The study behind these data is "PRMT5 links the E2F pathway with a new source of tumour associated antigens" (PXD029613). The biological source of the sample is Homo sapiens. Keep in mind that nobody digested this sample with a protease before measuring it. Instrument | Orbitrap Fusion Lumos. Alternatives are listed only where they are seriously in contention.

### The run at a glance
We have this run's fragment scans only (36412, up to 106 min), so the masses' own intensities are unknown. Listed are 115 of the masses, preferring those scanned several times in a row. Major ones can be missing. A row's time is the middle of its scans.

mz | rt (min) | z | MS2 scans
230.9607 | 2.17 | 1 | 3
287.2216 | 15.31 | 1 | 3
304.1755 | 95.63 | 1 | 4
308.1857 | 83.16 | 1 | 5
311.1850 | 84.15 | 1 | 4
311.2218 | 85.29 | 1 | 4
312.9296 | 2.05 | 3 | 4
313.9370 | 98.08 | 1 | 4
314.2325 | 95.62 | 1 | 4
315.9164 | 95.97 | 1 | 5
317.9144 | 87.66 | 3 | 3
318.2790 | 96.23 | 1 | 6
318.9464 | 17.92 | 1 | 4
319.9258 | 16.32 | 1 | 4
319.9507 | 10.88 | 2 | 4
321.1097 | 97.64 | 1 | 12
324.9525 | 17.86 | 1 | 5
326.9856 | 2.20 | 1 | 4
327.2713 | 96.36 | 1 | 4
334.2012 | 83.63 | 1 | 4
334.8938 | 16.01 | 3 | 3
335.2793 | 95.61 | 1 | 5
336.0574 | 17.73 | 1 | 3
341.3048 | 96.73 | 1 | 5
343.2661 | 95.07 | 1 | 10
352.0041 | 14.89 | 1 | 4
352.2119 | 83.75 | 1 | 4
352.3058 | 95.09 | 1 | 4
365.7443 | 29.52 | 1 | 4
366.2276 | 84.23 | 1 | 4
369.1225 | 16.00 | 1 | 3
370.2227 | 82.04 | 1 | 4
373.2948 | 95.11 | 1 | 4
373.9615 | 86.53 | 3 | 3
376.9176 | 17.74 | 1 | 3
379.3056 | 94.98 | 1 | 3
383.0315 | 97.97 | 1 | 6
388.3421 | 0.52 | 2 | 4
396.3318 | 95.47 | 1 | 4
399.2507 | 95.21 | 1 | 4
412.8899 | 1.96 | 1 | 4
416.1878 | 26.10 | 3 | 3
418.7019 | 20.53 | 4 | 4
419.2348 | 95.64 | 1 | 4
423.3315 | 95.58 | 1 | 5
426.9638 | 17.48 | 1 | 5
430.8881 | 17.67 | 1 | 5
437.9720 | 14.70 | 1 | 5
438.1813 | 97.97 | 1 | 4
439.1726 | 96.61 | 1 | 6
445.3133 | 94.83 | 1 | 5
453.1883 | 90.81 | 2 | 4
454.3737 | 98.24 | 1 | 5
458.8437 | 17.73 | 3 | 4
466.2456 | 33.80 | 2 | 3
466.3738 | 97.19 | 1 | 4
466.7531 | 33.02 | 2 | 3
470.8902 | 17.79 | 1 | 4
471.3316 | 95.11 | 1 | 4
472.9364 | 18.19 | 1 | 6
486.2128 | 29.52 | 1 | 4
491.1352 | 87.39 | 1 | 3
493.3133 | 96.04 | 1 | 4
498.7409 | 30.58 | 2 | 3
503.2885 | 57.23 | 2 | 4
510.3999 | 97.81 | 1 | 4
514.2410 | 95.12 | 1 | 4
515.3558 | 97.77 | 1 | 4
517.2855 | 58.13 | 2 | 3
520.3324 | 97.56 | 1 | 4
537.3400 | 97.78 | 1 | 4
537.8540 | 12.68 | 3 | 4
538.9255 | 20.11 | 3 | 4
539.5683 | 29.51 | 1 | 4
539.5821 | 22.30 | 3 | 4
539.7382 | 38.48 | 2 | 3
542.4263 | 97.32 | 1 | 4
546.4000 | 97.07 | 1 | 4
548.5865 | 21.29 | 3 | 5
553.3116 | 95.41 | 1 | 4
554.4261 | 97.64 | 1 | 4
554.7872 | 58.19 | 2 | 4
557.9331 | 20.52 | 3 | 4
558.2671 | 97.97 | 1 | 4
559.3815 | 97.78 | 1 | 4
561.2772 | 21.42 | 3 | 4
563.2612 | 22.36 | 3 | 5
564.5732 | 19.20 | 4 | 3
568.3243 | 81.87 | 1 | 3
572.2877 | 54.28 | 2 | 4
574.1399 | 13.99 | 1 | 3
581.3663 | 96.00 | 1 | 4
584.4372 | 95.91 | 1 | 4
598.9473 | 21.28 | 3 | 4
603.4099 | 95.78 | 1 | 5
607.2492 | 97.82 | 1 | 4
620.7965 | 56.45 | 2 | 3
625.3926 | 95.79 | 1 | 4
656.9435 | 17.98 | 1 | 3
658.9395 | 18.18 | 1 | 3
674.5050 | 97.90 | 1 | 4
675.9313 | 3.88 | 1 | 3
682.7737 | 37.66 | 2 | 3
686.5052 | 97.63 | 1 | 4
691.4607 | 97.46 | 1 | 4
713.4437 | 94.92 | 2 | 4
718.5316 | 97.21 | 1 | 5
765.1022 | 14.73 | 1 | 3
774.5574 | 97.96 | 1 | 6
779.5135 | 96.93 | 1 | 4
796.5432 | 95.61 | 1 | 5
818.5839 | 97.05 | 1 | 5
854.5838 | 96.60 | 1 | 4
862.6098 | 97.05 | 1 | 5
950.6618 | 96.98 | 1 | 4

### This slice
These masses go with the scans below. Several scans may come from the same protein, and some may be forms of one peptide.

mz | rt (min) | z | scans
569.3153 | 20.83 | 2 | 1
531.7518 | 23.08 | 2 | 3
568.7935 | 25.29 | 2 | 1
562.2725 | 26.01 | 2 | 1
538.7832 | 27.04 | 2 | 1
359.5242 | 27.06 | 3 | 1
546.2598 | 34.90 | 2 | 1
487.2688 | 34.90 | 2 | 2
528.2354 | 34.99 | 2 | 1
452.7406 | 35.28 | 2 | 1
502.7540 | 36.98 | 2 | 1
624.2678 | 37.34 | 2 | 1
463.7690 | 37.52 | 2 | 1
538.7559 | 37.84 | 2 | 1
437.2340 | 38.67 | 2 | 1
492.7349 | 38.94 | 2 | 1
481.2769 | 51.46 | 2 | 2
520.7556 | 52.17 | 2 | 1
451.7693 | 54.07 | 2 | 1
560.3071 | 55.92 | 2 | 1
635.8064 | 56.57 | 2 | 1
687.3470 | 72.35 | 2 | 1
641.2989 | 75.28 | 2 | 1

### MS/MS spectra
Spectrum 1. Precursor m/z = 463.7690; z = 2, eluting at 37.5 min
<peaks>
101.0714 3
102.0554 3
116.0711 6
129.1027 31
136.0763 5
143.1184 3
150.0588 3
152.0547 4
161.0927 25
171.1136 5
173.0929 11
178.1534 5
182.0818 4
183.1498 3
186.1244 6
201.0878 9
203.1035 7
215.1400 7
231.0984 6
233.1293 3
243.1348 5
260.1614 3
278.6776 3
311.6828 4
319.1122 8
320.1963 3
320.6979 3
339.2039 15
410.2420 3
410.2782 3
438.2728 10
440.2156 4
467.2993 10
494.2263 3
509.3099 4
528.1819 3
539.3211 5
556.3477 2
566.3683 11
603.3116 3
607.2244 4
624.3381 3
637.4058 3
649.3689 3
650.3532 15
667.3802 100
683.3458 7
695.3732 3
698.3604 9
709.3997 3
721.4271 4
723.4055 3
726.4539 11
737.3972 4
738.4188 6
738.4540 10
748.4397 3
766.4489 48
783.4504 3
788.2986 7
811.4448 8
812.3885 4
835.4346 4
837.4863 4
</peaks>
ID: AEKPLQVAA
Estimated confidence: 98%
Also possible: none in contention
Source protein: Myeloid differentiation primary response protein MyD88 (MYD88, Q99836)
Peaks accounted for: immonium Q = 101.0714, immonium E = 102.0554, int VA-CO = 143.1184, y2 = 161.0927, int VA = 171.1136, a2 = 173.0929, b2 = 201.0878, y3 = 260.1614, int PLQ = 339.2039, b8-H2O++ = 410.2420, int PLQV = 438.2728, int KPLQ = 467.2993, int PLQVA = 509.3099, b5 = 539.3211, b6-H2O = 649.3689, b6-NH3 = 650.3532, b6 = 667.3802, y7 = 726.4539, a7 = 738.4540, b7-H2O = 748.4397, b7 = 766.4489, b8 = 837.4863

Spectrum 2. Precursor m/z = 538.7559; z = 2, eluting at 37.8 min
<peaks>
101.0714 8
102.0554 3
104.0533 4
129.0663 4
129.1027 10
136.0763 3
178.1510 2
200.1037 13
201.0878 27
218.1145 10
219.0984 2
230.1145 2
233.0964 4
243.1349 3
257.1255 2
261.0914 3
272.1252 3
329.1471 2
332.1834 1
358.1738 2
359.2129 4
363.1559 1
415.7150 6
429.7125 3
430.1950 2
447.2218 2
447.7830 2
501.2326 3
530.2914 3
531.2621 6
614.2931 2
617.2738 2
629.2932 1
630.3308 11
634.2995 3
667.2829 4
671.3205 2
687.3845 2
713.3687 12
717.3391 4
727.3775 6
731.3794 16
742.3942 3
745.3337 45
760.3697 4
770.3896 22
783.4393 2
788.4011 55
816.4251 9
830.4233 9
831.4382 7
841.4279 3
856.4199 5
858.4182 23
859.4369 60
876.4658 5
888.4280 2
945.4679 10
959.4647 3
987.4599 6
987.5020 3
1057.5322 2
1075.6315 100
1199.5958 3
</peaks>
ID: MEERAQLEA
Estimated confidence: 99%
Also possible: none in contention
Source protein: Golgin subfamily A member 2 (GOLGA2, Q08379)
Peaks accounted for: immonium Q = 101.0714, immonium E = 102.0554, immonium M = 104.0533, y2-H2O = 201.0878, y2 = 219.0984, a2 = 233.0964, b2 = 261.0914, y3 = 332.1834, b7++ = 429.7125, b5 = 617.2738, y6 = 687.3845, a6 = 717.3391, b6 = 745.3337, y7 = 816.4251, a7 = 830.4233, b7 = 858.4182, y8 = 945.4679, a8 = 959.4647, b8 = 987.4599

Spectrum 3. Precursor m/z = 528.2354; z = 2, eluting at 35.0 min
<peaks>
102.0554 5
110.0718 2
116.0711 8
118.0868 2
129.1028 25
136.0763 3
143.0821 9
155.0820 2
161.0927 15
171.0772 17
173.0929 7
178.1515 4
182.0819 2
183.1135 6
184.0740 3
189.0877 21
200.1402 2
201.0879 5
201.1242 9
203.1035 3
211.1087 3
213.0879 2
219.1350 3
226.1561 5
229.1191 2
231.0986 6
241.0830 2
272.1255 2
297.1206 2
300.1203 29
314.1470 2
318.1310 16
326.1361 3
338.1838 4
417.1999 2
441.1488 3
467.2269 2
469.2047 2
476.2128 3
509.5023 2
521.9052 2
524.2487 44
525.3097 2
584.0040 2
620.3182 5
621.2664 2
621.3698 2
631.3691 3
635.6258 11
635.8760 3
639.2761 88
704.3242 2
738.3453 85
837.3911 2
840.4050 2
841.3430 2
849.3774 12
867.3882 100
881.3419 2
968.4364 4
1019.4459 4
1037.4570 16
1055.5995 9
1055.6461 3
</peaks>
ID: STEVDGERY
Estimated confidence: 99%
Also possible: none in contention
Source protein: Electrogenic aspartate/glutamate antiporter SLC25A12, mitochondrial (SLC25A12, O75746)
Peaks accounted for: immonium E = 102.0554, immonium Y = 136.0763, a2 = 161.0927, b2-H2O = 171.0772, y1 = 182.0819, b2 = 189.0877, int EV-CO = 201.1242, int TE-CO = 203.1035, int EV-H2O = 211.1087, int TE-H2O = 213.0879, int EV = 229.1191, int TE = 231.0986, int VDG = 272.1255, b3-H2O = 300.1203, b3 = 318.1310, y2 = 338.1838, b4 = 417.1999, y3 = 467.2269, y8-NH3++ = 476.2128, y4 = 524.2487, y5-H2O = 621.2664, y5 = 639.2761, y6 = 738.3453, y7-H2O = 849.3774, y7 = 867.3882, y8 = 968.4364

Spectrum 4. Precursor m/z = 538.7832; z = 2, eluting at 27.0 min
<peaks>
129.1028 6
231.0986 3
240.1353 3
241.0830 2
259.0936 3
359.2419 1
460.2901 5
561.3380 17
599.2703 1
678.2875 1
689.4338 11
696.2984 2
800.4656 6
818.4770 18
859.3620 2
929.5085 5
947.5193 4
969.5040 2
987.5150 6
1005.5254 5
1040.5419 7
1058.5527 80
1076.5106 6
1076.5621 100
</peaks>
ID: EEEKTTLRA
Estimated confidence: 99%
Also possible: none in contention
Source protein: Importin-11 (IPO11, Q9UI26)
Peaks accounted for: a2 = 231.0986, b2-H2O = 241.0830, b2 = 259.0936, y3 = 359.2419, y4 = 460.2901, y5 = 561.3380, b5-H2O = 599.2703, y6 = 689.4338, y7-H2O = 800.4656, y7 = 818.4770, y8-H2O = 929.5085, y8 = 947.5193, b8-H2O = 969.5040, b8 = 987.5150, precursor = 1076.5621

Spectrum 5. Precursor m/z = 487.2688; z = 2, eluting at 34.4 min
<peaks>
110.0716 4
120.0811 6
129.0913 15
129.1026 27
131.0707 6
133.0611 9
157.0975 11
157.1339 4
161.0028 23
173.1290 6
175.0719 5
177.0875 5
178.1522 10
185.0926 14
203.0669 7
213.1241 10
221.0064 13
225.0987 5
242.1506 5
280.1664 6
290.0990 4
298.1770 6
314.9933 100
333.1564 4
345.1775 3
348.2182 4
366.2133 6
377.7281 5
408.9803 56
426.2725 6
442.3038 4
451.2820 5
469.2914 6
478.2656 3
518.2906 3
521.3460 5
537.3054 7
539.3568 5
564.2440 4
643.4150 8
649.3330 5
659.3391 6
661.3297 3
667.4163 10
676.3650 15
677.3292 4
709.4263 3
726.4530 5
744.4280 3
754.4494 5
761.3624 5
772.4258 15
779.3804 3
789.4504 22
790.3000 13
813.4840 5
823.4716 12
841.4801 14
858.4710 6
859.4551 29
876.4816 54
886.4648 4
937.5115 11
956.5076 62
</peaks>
ID: PSIKLQSSD-[Amidated]
Estimated confidence: 99%
Also possible: none in contention
Source protein: S-phase kinase-associated protein 1 (SKP1, P63208)
Peaks accounted for: y1 = 133.0611, a2 = 157.0975, b2 = 185.0926, b3-H2O = 280.1664, b3 = 298.1770, b7++ = 377.7281, b4 = 426.2725, int SIKL = 442.3038, precursor-H2O++ = 478.2656, b5-H2O = 521.3460, b5 = 539.3568, y6-NH3 = 659.3391, b6 = 667.4163, y6 = 676.3650, a7 = 726.4530, b7 = 754.4494, y7-NH3 = 772.4258, y7 = 789.4504, a8 = 813.4840, b8-H2O = 823.4716, b8 = 841.4801, y8-H2O = 858.4710, y8-NH3 = 859.4551, y8 = 876.4816

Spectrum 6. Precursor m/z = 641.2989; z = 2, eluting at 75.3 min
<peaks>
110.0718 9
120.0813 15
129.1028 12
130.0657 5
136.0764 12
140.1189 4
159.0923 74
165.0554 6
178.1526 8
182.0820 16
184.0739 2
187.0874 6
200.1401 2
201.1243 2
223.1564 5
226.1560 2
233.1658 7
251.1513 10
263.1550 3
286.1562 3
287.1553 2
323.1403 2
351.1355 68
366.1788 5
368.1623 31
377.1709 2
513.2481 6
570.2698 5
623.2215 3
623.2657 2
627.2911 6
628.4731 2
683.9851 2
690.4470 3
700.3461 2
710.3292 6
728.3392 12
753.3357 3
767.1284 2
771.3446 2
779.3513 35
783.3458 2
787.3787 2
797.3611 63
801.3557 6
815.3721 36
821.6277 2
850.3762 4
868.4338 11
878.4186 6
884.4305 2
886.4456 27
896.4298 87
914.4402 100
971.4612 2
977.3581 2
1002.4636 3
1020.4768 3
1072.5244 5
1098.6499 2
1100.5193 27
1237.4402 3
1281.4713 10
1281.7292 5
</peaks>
ID: HIDFGGTSVWY
Estimated confidence: 99%
Also possible: none in contention
Source protein: Histone lysine demethylase PHF8 (PHF8, Q9UPP1) (or a close relative)
Peaks accounted for: immonium H = 110.0718, immonium F = 120.0813, immonium Y = 136.0764, immonium W = 159.0923, y1 = 182.0820, a2 = 223.1564, b2 = 251.1513, int VW = 286.1562, b3 = 366.1788, y2 = 368.1623, b4 = 513.2481, b5 = 570.2698, b6 = 627.2911, a7 = 700.3461, b7-H2O = 710.3292, b7 = 728.3392, a8 = 787.3787, b8-H2O = 797.3611, b8 = 815.3721, a9 = 886.4456, b9-H2O = 896.4298, b9 = 914.4402, a10 = 1072.5244, b10 = 1100.5193

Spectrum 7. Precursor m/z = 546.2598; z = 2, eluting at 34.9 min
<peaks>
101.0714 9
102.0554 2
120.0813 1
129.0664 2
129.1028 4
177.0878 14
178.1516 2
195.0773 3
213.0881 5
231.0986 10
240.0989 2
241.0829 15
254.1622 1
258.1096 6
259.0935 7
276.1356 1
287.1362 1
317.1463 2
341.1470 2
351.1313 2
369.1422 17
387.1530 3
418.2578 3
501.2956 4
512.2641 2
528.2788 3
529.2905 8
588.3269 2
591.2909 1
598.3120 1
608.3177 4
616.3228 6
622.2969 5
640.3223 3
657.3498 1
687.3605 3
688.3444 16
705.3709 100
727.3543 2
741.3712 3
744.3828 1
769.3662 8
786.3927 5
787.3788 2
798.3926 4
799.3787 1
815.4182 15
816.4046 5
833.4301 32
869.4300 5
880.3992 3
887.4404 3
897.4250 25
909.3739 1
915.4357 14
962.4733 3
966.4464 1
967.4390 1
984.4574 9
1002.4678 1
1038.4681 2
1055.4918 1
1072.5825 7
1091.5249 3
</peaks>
ID: EEQPRFQSA
Estimated confidence: 99%
Also possible: none in contention
Source protein: Protein max (MAX, P61244)
Peaks accounted for: immonium Q = 101.0714, a1 = 102.0554, immonium F = 120.0813, y2 = 177.0878, a2 = 231.0986, int EQ-H2O = 240.0989, b2-H2O = 241.0829, int PR = 254.1622, int EQ = 258.1096, b2 = 259.0935, int FQ = 276.1356, y3-H2O = 287.1362, b3-H2O = 369.1422, b3 = 387.1530, int QPRF = 529.2905, y5-NH3 = 591.2909, y5 = 608.3177, int PRFQS = 616.3228, b5-H2O = 622.2969, y6-H2O = 687.3605, y6-NH3 = 688.3444, y6 = 705.3709, b6-H2O = 769.3662, b6 = 787.3788, y7-H2O = 815.4182, y7-NH3 = 816.4046, y7 = 833.4301, a7 = 887.4404, b7-H2O = 897.4250, b7 = 915.4357, y8 = 962.4733, b8-H2O = 984.4574, b8 = 1002.4678

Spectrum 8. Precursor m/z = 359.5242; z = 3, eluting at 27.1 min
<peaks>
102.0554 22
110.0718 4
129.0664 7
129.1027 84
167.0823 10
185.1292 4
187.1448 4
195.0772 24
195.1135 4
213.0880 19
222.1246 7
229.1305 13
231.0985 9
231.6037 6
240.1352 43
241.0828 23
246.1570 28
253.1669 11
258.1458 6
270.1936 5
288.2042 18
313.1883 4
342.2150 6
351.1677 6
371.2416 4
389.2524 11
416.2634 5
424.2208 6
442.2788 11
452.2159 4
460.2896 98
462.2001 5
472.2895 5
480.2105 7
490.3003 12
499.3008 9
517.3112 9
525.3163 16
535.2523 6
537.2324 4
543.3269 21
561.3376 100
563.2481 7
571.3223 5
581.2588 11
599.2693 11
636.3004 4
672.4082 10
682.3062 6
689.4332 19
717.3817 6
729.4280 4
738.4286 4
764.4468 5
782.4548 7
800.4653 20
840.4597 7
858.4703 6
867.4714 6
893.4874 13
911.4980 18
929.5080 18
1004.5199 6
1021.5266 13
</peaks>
Same neutral mass as scan 4, in a different charge state and at about the same time. Recurring here: scan 4's y4, y5 and y6.
ID: EEEKTTLRA
Estimated confidence: 99%
Also possible: none in contention
Source protein: Importin-11 (IPO11, Q9UI26)
Peaks accounted for: a1 = 102.0554, y2-NH3 = 229.1305, a2 = 231.0985, int EK-H2O = 240.1352, b2-H2O = 241.0828, y2 = 246.1570, int EK = 258.1458, int LR = 270.1936, y3-NH3 = 342.2150, int TLR = 371.2416, y4-H2O = 442.2788, y4 = 460.2896, int TTLR = 472.2895, y5-H2O = 543.3269, y5 = 561.3376, b5-H2O = 599.2693, y6-NH3 = 672.4082, y6 = 689.4332, y7-H2O = 800.4653, y8-H2O = 929.5080

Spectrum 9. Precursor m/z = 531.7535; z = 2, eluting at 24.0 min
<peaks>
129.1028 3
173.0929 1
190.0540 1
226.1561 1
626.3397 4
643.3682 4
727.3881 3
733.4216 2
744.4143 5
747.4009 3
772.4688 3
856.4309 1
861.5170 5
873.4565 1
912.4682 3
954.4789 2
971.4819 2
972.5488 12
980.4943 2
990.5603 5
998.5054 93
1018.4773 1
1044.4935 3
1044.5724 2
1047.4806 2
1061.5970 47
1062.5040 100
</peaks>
ID: [Acetyl]-M[Oxidation]ETPSQRR
Estimated confidence: 85%
Also possible: none in contention
Source protein: Prelamin-A/C (LMNA, P02545)
Peaks accounted for: b1 = 190.0540, y5-NH3 = 626.3397, y5 = 643.3682, y6-NH3 = 727.3881, y6 = 744.4143, y7-NH3 = 856.4309, y7 = 873.4565, precursor = 1062.5040

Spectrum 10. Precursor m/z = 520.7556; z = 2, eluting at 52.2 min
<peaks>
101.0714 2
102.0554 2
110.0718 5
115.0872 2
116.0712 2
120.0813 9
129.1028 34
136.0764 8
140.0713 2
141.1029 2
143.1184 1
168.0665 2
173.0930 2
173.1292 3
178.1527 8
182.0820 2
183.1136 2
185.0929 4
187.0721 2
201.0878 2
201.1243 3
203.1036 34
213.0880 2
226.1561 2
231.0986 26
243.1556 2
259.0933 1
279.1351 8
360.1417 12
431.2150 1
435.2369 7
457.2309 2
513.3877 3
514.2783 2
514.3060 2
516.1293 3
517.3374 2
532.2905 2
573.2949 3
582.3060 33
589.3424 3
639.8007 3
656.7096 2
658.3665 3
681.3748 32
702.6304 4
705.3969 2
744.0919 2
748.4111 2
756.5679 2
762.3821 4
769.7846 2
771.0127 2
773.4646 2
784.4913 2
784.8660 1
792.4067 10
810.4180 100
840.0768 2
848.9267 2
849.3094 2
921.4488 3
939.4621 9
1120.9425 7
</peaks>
ID: TEEVFRPY
Estimated confidence: 99%
Also possible: none in contention
Source protein: DNA-dependent protein kinase catalytic subunit (PRKDC, P78527)
Peaks accounted for: immonium E = 102.0554, immonium F = 120.0813, immonium Y = 136.0764, y1 = 182.0820, a2 = 203.1036, b2-H2O = 213.0880, b2 = 231.0986, int EE = 259.0933, y2 = 279.1351, b3 = 360.1417, y3 = 435.2369, int EVFR = 532.2905, y4 = 582.3060, y5 = 681.3748, b6 = 762.3821, y6-H2O = 792.4067, y6 = 810.4180, y7-H2O = 921.4488, y7 = 939.4621

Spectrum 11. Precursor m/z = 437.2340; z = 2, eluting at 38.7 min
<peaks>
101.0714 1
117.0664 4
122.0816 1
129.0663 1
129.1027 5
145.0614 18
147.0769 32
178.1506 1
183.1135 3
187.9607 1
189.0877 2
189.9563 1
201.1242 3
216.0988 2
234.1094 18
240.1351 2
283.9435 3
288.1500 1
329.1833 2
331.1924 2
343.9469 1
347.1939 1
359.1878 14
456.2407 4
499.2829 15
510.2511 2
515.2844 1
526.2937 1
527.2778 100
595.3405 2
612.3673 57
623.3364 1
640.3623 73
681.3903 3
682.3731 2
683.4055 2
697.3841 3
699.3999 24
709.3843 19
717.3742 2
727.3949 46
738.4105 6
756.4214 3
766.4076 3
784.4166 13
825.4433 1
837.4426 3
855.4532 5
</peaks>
ID: RMAPALSGA
Estimated confidence: 99%
Also possible: none in contention
Source protein: Serine/arginine repetitive matrix protein 2 (SRRM2, Q9UQ35)
Peaks accounted for: int SG-CO = 117.0664, y2-H2O = 129.0663, int SG = 145.0614, y2 = 147.0769, int LS-H2O = 183.1135, int LS = 201.1242, y3-H2O = 216.0988, y3 = 234.1094, int APA = 240.1351, b2 = 288.1500, y4-H2O = 329.1833, a3 = 331.1924, y4 = 347.1939, b3 = 359.1878, b4 = 456.2407, a5 = 499.2829, b5-NH3 = 510.2511, y6 = 515.2844, b5 = 527.2778, a6 = 612.3673, b6-NH3 = 623.3364, b6 = 640.3623, a7 = 699.3999, b7-H2O = 709.3843, b7 = 727.3949, a8 = 756.4214, b8-H2O = 766.4076, b8 = 784.4166

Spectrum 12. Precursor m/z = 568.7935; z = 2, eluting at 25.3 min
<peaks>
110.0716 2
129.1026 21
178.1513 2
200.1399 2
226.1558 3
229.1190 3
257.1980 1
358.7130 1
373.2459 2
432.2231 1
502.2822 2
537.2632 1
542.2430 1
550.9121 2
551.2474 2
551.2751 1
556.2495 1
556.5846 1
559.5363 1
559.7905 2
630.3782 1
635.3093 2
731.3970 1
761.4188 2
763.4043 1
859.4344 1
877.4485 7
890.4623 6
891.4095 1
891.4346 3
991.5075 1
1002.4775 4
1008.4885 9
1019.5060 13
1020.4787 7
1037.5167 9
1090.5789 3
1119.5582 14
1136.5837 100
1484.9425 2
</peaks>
ID: KMNKKMEEV
Estimated confidence: 99%
Also possible: none in contention
Source protein: Poly [ADP-ribose] polymerase 1 (PARP1, P09874)
Peaks accounted for: y2-H2O = 229.1190, b4 = 502.2822, precursor-H2O++ = 559.7905, b5 = 630.3782, y5 = 635.3093, b6 = 761.4188, y6 = 763.4043, y7-H2O = 859.4344, y7 = 877.4485, b7 = 890.4623, a8 = 991.5075, b8-NH3 = 1002.4775, y8 = 1008.4885, b8 = 1019.5060, precursor = 1136.5837

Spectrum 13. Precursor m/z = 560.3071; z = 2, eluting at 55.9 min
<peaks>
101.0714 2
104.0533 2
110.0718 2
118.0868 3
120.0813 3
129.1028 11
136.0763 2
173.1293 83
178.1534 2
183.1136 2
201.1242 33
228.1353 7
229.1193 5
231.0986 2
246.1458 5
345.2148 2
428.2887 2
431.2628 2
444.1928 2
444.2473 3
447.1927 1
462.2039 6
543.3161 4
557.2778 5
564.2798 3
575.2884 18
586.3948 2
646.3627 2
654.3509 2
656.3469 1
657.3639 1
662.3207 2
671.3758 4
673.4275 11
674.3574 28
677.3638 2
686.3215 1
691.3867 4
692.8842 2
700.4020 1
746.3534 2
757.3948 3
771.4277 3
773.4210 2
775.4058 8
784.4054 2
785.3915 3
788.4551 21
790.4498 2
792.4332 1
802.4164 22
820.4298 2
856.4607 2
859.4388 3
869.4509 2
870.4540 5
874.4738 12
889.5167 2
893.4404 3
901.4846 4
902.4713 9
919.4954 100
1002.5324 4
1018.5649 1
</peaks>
ID: TVMDSKIVQV
Estimated confidence: 99%
Also possible: none in contention
Source protein: Importin subunit alpha-5 (KPNA1, P52294) (or a close relative)
Peaks accounted for: immonium Q = 101.0714, immonium M = 104.0533, y1 = 118.0868, a2 = 173.1293, b2-H2O = 183.1136, b2 = 201.1242, y2-H2O = 228.1353, y2-NH3 = 229.1193, y2 = 246.1458, y3 = 345.2148, int SKIV = 428.2887, int DSKI = 444.2473, b4 = 447.1927, int MDSK = 462.2039, y5 = 586.3948, b6 = 662.3207, y6 = 673.4275, b7-H2O = 757.3948, y7-NH3 = 771.4277, b7 = 775.4058, y7 = 788.4551, b8-H2O = 856.4607, b8 = 874.4738, y8-H2O = 901.4846, y8-NH3 = 902.4713, y8 = 919.4954, b9 = 1002.5324, y9 = 1018.5649

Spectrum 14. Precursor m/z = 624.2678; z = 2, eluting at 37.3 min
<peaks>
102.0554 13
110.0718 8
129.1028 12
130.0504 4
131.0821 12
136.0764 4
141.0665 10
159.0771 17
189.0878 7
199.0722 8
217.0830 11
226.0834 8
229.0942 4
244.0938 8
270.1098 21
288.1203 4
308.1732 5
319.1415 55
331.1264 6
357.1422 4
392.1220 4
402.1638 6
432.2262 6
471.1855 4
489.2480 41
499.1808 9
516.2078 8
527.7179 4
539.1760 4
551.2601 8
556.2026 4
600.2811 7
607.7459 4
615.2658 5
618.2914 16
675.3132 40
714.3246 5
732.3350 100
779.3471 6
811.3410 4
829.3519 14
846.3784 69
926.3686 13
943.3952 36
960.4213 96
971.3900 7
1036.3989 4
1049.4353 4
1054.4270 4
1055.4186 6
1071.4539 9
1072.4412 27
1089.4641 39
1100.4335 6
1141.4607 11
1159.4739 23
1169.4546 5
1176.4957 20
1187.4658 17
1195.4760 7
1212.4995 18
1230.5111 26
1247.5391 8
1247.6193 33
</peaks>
ID: ASENNGGEGIHY
Estimated confidence: 99%
Also possible: none in contention
Source protein: DNA-dependent protein kinase catalytic subunit (PRKDC, P78527)
Peaks accounted for: immonium E = 102.0554, immonium H = 110.0718, a2 = 131.0821, immonium Y = 136.0764, b2-H2O = 141.0665, b2 = 159.0771, int SE-CO = 189.0878, int SE-H2O = 199.0722, int SE = 217.0830, int EN-H2O = 226.0834, int NN = 229.0942, int EN = 244.0938, b3-H2O = 270.1098, b3 = 288.1203, int GIH = 308.1732, y2 = 319.1415, int SEN = 331.1264, b4 = 402.1638, y3 = 432.2262, y4 = 489.2480, b5-NH3 = 499.1808, b5 = 516.2078, b6-NH3 = 556.2026, y5-H2O = 600.2811, precursor-H2O++ = 615.2658, y5 = 618.2914, y6 = 675.3132, y7-H2O = 714.3246, y7 = 732.3350, y8-NH3 = 829.3519, y8 = 846.3784, y9-NH3 = 943.3952, y9 = 960.4213, b11-NH3 = 1049.4353, y10-H2O = 1071.4539, y10-NH3 = 1072.4412, y10 = 1089.4641, y11-NH3 = 1159.4739, y11 = 1176.4957, precursor = 1247.5391

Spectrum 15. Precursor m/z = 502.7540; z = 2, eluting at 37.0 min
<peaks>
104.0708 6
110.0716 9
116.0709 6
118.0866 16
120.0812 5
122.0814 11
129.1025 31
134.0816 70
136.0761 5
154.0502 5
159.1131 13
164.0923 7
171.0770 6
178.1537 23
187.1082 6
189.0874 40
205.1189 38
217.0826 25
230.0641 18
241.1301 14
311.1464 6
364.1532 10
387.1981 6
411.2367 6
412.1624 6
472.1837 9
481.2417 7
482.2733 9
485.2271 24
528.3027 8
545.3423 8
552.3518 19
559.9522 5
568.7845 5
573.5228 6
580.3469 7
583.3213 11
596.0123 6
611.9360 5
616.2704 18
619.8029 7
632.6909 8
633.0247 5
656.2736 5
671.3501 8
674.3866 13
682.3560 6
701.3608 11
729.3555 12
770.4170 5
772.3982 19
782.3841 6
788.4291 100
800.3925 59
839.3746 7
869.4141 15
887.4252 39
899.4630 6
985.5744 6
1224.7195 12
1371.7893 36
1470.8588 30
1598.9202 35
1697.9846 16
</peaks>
ID: SENERLASV
Estimated confidence: 99%
Also possible: none in contention
Source protein: Protein bicaudal D homolog 2 (BICD2, Q8TD16)
Peaks accounted for: y1 = 118.0866, y2-H2O = 187.1082, a2 = 189.0874, y2 = 205.1189, b2 = 217.0826, y5 = 545.3423, b5 = 616.2704, y6 = 674.3866, a6 = 701.3608, b6 = 729.3555, y7-H2O = 770.4170, a7 = 772.3982, b7-H2O = 782.3841, y7 = 788.4291, b7 = 800.3925, b8-H2O = 869.4141, b8 = 887.4252, y8-H2O = 899.4630

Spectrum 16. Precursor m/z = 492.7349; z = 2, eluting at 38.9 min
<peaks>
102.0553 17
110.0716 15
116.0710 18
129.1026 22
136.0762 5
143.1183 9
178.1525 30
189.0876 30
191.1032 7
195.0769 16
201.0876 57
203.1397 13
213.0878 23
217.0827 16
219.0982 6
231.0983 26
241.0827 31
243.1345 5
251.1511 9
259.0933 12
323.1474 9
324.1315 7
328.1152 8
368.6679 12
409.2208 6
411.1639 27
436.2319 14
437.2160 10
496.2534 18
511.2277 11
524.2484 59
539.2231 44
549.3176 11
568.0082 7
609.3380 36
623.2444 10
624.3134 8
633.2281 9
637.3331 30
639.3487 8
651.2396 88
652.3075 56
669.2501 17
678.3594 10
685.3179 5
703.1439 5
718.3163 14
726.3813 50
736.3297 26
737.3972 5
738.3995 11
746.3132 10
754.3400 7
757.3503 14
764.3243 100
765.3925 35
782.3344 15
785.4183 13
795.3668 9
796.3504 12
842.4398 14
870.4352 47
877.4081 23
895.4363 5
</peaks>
ID: EESGEHIIA
Estimated confidence: 99%
Also possible: none in contention
Source protein: Elongation factor 2 (EEF2, P13639)
Peaks accounted for: a1 = 102.0553, immonium H = 110.0716, y2 = 203.1397, a2 = 231.0983, b2-H2O = 241.0827, b2 = 259.0933, int GEH = 324.1315, b3-H2O = 328.1152, int SGEH = 411.1639, int GEHI = 437.2160, y6 = 639.3487, b6-H2O = 651.2396, b6 = 669.2501, y7 = 726.3813, a7 = 754.3400, b7-H2O = 764.3243, b7 = 782.3344, b8-H2O = 877.4081

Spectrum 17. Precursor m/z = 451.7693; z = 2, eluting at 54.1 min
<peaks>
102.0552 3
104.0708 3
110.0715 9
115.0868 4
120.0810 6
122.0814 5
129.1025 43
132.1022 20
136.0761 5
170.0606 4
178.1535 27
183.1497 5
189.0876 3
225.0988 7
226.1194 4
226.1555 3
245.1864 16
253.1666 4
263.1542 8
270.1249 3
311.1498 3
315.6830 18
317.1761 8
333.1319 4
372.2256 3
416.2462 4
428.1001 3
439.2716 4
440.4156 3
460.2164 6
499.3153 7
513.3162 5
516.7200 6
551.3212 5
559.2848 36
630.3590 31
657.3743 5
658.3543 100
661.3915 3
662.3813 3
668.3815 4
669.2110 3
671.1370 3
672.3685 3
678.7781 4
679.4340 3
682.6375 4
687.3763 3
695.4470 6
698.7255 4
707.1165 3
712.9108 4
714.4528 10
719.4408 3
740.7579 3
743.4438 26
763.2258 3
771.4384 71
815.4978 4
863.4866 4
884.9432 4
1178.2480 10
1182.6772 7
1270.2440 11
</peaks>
ID: STDRVVLI
Estimated confidence: 99%
Also possible: none in contention
Source protein: Heterogeneous nuclear ribonucleoprotein K (HNRNPK, P61978)
Peaks accounted for: y1 = 132.1022, b2 = 189.0876, y2 = 245.1864, b4 = 460.2164, b5 = 559.2848, a6 = 630.3590, b6 = 658.3543, y6 = 714.4528, a7 = 743.4438, b7 = 771.4384, y7 = 815.4978

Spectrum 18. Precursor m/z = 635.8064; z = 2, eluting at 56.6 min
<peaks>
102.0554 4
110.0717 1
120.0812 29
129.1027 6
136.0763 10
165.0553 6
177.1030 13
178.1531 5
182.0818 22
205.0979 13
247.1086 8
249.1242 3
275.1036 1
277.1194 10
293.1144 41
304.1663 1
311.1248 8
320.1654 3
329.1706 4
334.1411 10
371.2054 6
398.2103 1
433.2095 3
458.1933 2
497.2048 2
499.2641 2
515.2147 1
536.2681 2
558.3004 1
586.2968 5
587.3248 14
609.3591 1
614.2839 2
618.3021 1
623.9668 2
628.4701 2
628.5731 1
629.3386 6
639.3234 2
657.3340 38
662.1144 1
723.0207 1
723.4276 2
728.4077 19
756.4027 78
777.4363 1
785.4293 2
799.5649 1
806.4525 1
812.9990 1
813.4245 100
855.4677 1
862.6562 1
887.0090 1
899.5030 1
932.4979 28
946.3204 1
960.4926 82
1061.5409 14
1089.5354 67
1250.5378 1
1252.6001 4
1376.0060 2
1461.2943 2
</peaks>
ID: RVDQSAVGFEY
Estimated confidence: 99%
Also possible: none in contention
Source protein: Src substrate cortactin (CTTN, Q14247)
Peaks accounted for: immonium E = 102.0554, immonium F = 120.0812, immonium Y = 136.0763, int GF-CO = 177.1030, y1 = 182.0818, int GF = 205.0979, int FE-CO = 249.1242, int FE = 277.1194, y2-H2O = 293.1144, int VGF = 304.1663, y2 = 311.1248, b6-H2O++ = 320.1654, b6++ = 329.1706, int GFE = 334.1411, b3 = 371.2054, b8-H2O++ = 398.2103, int VGFE = 433.2095, y3 = 458.1933, y4-H2O = 497.2048, b4 = 499.2641, y4 = 515.2147, b10-H2O++ = 536.2681, a5 = 558.3004, b5 = 586.2968, y5 = 614.2839, a6 = 629.3386, b6-H2O = 639.3234, b6 = 657.3340, a7 = 728.4077, b7 = 756.4027, a8 = 785.4293, b8 = 813.4245, a9 = 932.4979, b9 = 960.4926, a10 = 1061.5409, b10 = 1089.5354

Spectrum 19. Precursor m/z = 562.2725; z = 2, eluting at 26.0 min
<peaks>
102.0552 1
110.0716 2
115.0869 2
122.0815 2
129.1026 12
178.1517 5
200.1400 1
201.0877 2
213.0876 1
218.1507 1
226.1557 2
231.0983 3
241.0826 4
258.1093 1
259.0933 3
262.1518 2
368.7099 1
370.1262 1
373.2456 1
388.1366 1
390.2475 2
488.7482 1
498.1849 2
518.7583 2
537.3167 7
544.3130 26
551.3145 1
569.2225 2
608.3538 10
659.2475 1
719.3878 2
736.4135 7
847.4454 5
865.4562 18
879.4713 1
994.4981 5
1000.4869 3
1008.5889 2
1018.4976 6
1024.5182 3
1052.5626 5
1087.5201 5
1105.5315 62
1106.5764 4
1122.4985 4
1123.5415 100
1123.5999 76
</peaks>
ID: EEEQAFKRS
Estimated confidence: 99%
Also possible: none in contention
Source protein: Heterogeneous nuclear ribonucleoprotein K (HNRNPK, P61978)
Peaks accounted for: a1 = 102.0552, a2 = 231.0983, b2-H2O = 241.0826, b2 = 259.0933, y2 = 262.1518, y6++ = 368.7099, b3-H2O = 370.1262, b3 = 388.1366, y3 = 390.2475, y8-H2O++ = 488.7482, b4-H2O = 498.1849, y4 = 537.3167, b5-H2O = 569.2225, y5 = 608.3538, y6-NH3 = 719.3878, y6 = 736.4135, y7-H2O = 847.4454, y7 = 865.4562, y8 = 994.4981, b8-H2O = 1000.4869, b8 = 1018.4976, precursor = 1123.5415

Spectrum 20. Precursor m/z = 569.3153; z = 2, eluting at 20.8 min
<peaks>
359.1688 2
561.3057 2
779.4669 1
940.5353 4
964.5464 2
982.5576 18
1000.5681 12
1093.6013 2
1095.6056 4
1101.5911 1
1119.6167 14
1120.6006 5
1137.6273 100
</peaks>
ID: RSDTRPLRH
Estimated confidence: 90%
Also possible: none in contention
Source protein: Mitochondrial fission regulator 1-like (MTFR1L, Q9H019)
Peaks accounted for: b3 = 359.1688, y6 = 779.4669, b8-H2O = 964.5464, b8 = 982.5576, precursor = 1137.6273

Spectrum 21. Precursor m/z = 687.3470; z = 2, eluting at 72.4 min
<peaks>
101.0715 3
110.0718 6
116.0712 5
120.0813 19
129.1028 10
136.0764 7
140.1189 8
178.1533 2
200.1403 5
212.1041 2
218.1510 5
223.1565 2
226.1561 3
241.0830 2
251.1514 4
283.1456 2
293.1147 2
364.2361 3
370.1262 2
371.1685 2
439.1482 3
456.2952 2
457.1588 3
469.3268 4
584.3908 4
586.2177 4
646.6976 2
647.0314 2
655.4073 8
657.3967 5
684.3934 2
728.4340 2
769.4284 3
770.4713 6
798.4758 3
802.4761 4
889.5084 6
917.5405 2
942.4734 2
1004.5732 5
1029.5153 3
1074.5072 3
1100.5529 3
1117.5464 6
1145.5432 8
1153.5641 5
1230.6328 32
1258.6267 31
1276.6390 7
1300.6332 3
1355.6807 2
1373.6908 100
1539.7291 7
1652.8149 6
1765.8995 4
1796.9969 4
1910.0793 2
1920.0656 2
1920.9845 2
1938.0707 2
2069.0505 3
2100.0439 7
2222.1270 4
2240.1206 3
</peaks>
ID: [Gln->pyro-Glu]-QEESFWKRALP
Estimated confidence: 99%
Also possible: none in contention
Source protein: OCIA domain-containing protein 2 (OCIAD2, Q56VL3)
Peaks accounted for: immonium Q = 101.0715, y1 = 116.0712, immonium F = 120.0813, b2 = 241.0830, b3 = 370.1262, b4-H2O = 439.1482, y4 = 456.2952, b4 = 457.1588, int KRAL = 469.3268, y5 = 584.3908, b5-H2O = 586.2177, y6 = 770.4713, y7 = 917.5405, y8 = 1004.5732, b8 = 1074.5072, a9 = 1117.5464, b9 = 1145.5432, a10 = 1230.6328, b10 = 1258.6267, precursor = 1373.6908

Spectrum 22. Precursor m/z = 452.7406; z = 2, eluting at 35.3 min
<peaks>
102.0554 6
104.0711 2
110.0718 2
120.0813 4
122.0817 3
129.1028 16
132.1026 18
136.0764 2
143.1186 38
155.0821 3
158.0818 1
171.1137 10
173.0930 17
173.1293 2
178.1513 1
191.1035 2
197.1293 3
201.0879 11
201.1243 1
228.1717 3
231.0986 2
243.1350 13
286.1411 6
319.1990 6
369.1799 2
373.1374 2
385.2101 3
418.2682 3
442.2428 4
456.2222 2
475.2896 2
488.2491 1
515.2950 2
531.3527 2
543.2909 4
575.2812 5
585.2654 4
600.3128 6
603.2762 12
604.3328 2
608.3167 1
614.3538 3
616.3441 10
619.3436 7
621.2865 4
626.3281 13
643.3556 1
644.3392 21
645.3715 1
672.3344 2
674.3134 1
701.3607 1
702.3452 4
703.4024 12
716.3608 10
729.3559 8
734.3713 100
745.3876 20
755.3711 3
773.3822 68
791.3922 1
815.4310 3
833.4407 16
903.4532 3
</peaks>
ID: AVDRTTEL
Estimated confidence: 99%
Also possible: none in contention
Source protein: Protein bicaudal D homolog 2 (BICD2, Q8TD16)
Peaks accounted for: immonium E = 102.0554, y1 = 132.1026, a2 = 143.1186, b2 = 171.1137, int TE = 231.0986, y2-H2O = 243.1350, b3 = 286.1411, b4 = 442.2428, int RTTE = 488.2491, a5 = 515.2950, b5 = 543.2909, a6 = 616.3441, y5 = 619.3436, b6-H2O = 626.3281, b6 = 644.3392, y6-H2O = 716.3608, y6 = 734.3713, a7 = 745.3876, b7-H2O = 755.3711, b7 = 773.3822, y7-H2O = 815.4310, y7 = 833.4407

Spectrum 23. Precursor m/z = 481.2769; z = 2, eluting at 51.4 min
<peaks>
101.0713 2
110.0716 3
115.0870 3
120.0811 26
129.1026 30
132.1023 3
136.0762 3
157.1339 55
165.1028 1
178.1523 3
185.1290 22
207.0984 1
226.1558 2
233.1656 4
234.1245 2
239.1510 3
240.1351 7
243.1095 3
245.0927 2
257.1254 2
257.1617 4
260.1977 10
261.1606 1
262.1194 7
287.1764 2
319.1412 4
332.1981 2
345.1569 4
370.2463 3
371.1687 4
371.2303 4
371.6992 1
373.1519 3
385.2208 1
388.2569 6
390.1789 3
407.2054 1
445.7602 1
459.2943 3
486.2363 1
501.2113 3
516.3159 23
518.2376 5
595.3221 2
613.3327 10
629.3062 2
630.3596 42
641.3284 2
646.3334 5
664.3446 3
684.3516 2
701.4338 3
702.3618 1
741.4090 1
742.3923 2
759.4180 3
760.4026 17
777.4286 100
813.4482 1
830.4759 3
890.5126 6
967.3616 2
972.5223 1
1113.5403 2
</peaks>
ID: ALFNGAQKL
Estimated confidence: 99%
Also possible: none in contention
Source protein: Protein transport protein Sec61 subunit alpha isoform 2 (SEC61A2, Q9H9S3) (or a close relative)
Peaks accounted for: immonium Q = 101.0713, immonium F = 120.0811, y1 = 132.1023, a2 = 157.1339, b2 = 185.1290, int LF-CO = 233.1656, int FN-CO = 234.1245, int NGA = 243.1095, int GAQ = 257.1254, int QK = 257.1617, y2 = 260.1977, int LF = 261.1606, int FN = 262.1194, int FNG = 319.1412, b3 = 332.1981, y3-H2O = 370.2463, int NGAQ = 371.1687, y3-NH3 = 371.2303, int GAQK = 385.2208, y3 = 388.2569, int FNGA = 390.1789, y8++ = 445.7602, y4 = 459.2943, b5-NH3 = 486.2363, y5 = 516.3159, y6-NH3 = 613.3327, y6 = 630.3596, b7-H2O = 684.3516, b7 = 702.3618, y7-NH3 = 760.4026, y7 = 777.4286, y8 = 890.5126

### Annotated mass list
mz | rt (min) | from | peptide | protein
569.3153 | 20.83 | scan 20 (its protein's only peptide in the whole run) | RSDTRPLRH | MTFR1L (rests on one peptide)
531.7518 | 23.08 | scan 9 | [Acetyl]-M[Oxidation]ETPSQRR | LMNA
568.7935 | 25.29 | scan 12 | KMNKKMEEV | PARP1
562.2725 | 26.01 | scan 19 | EEEQAFKRS | HNRNPK
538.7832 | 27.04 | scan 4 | EEEKTTLRA | IPO11
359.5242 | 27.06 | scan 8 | EEEKTTLRA | IPO11
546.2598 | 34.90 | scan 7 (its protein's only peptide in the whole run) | EEQPRFQSA | MAX (rests on one peptide)
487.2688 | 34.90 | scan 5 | PSIKLQSSD-[Amidated] | SKP1
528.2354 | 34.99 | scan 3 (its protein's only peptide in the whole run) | STEVDGERY | SLC25A12 (rests on one peptide)
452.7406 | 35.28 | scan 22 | AVDRTTEL | BICD2
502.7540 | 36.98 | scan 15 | SENERLASV | BICD2
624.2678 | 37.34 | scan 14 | ASENNGGEGIHY | PRKDC
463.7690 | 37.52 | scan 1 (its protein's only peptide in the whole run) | AEKPLQVAA | MYD88 (rests on one peptide)
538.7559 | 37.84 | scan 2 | MEERAQLEA | GOLGA2
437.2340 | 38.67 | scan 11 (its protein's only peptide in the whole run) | RMAPALSGA | SRRM2 (rests on one peptide)
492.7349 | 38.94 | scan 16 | EESGEHIIA | EEF2
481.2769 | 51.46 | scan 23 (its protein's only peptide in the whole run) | ALFNGAQKL | SEC61A2 (or a close relative) (rests on one peptide)
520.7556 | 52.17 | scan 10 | TEEVFRPY | PRKDC
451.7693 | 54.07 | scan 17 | STDRVVLI | HNRNPK
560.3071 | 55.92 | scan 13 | TVMDSKIVQV | KPNA1 (or a close relative)
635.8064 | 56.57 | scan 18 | RVDQSAVGFEY | CTTN
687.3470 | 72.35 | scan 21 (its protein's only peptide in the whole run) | [Gln->pyro-Glu]-QEESFWKRALP | OCIAD2 (rests on one peptide)
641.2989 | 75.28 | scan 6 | HIDFGGTSVWY | PHF8 (or a close relative)

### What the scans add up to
- Scans 10 and 14: 2 peptides of DNA-dependent protein kinase catalytic subunit (PRKDC, P78527). These scans cover residues 2153-2160 and 2173-2184 of its 4128 residues.
- Scans 15 and 22: 2 peptides of Protein bicaudal D homolog 2 (BICD2, Q8TD16). These scans cover residues 137-145 and 644-651 of its 824 residues.
- Scans 17 and 19: 2 peptides of Heterogeneous nuclear ribonucleoprotein K (HNRNPK, P61978). These scans cover residues 28-36 and 188-195 of its 463 residues.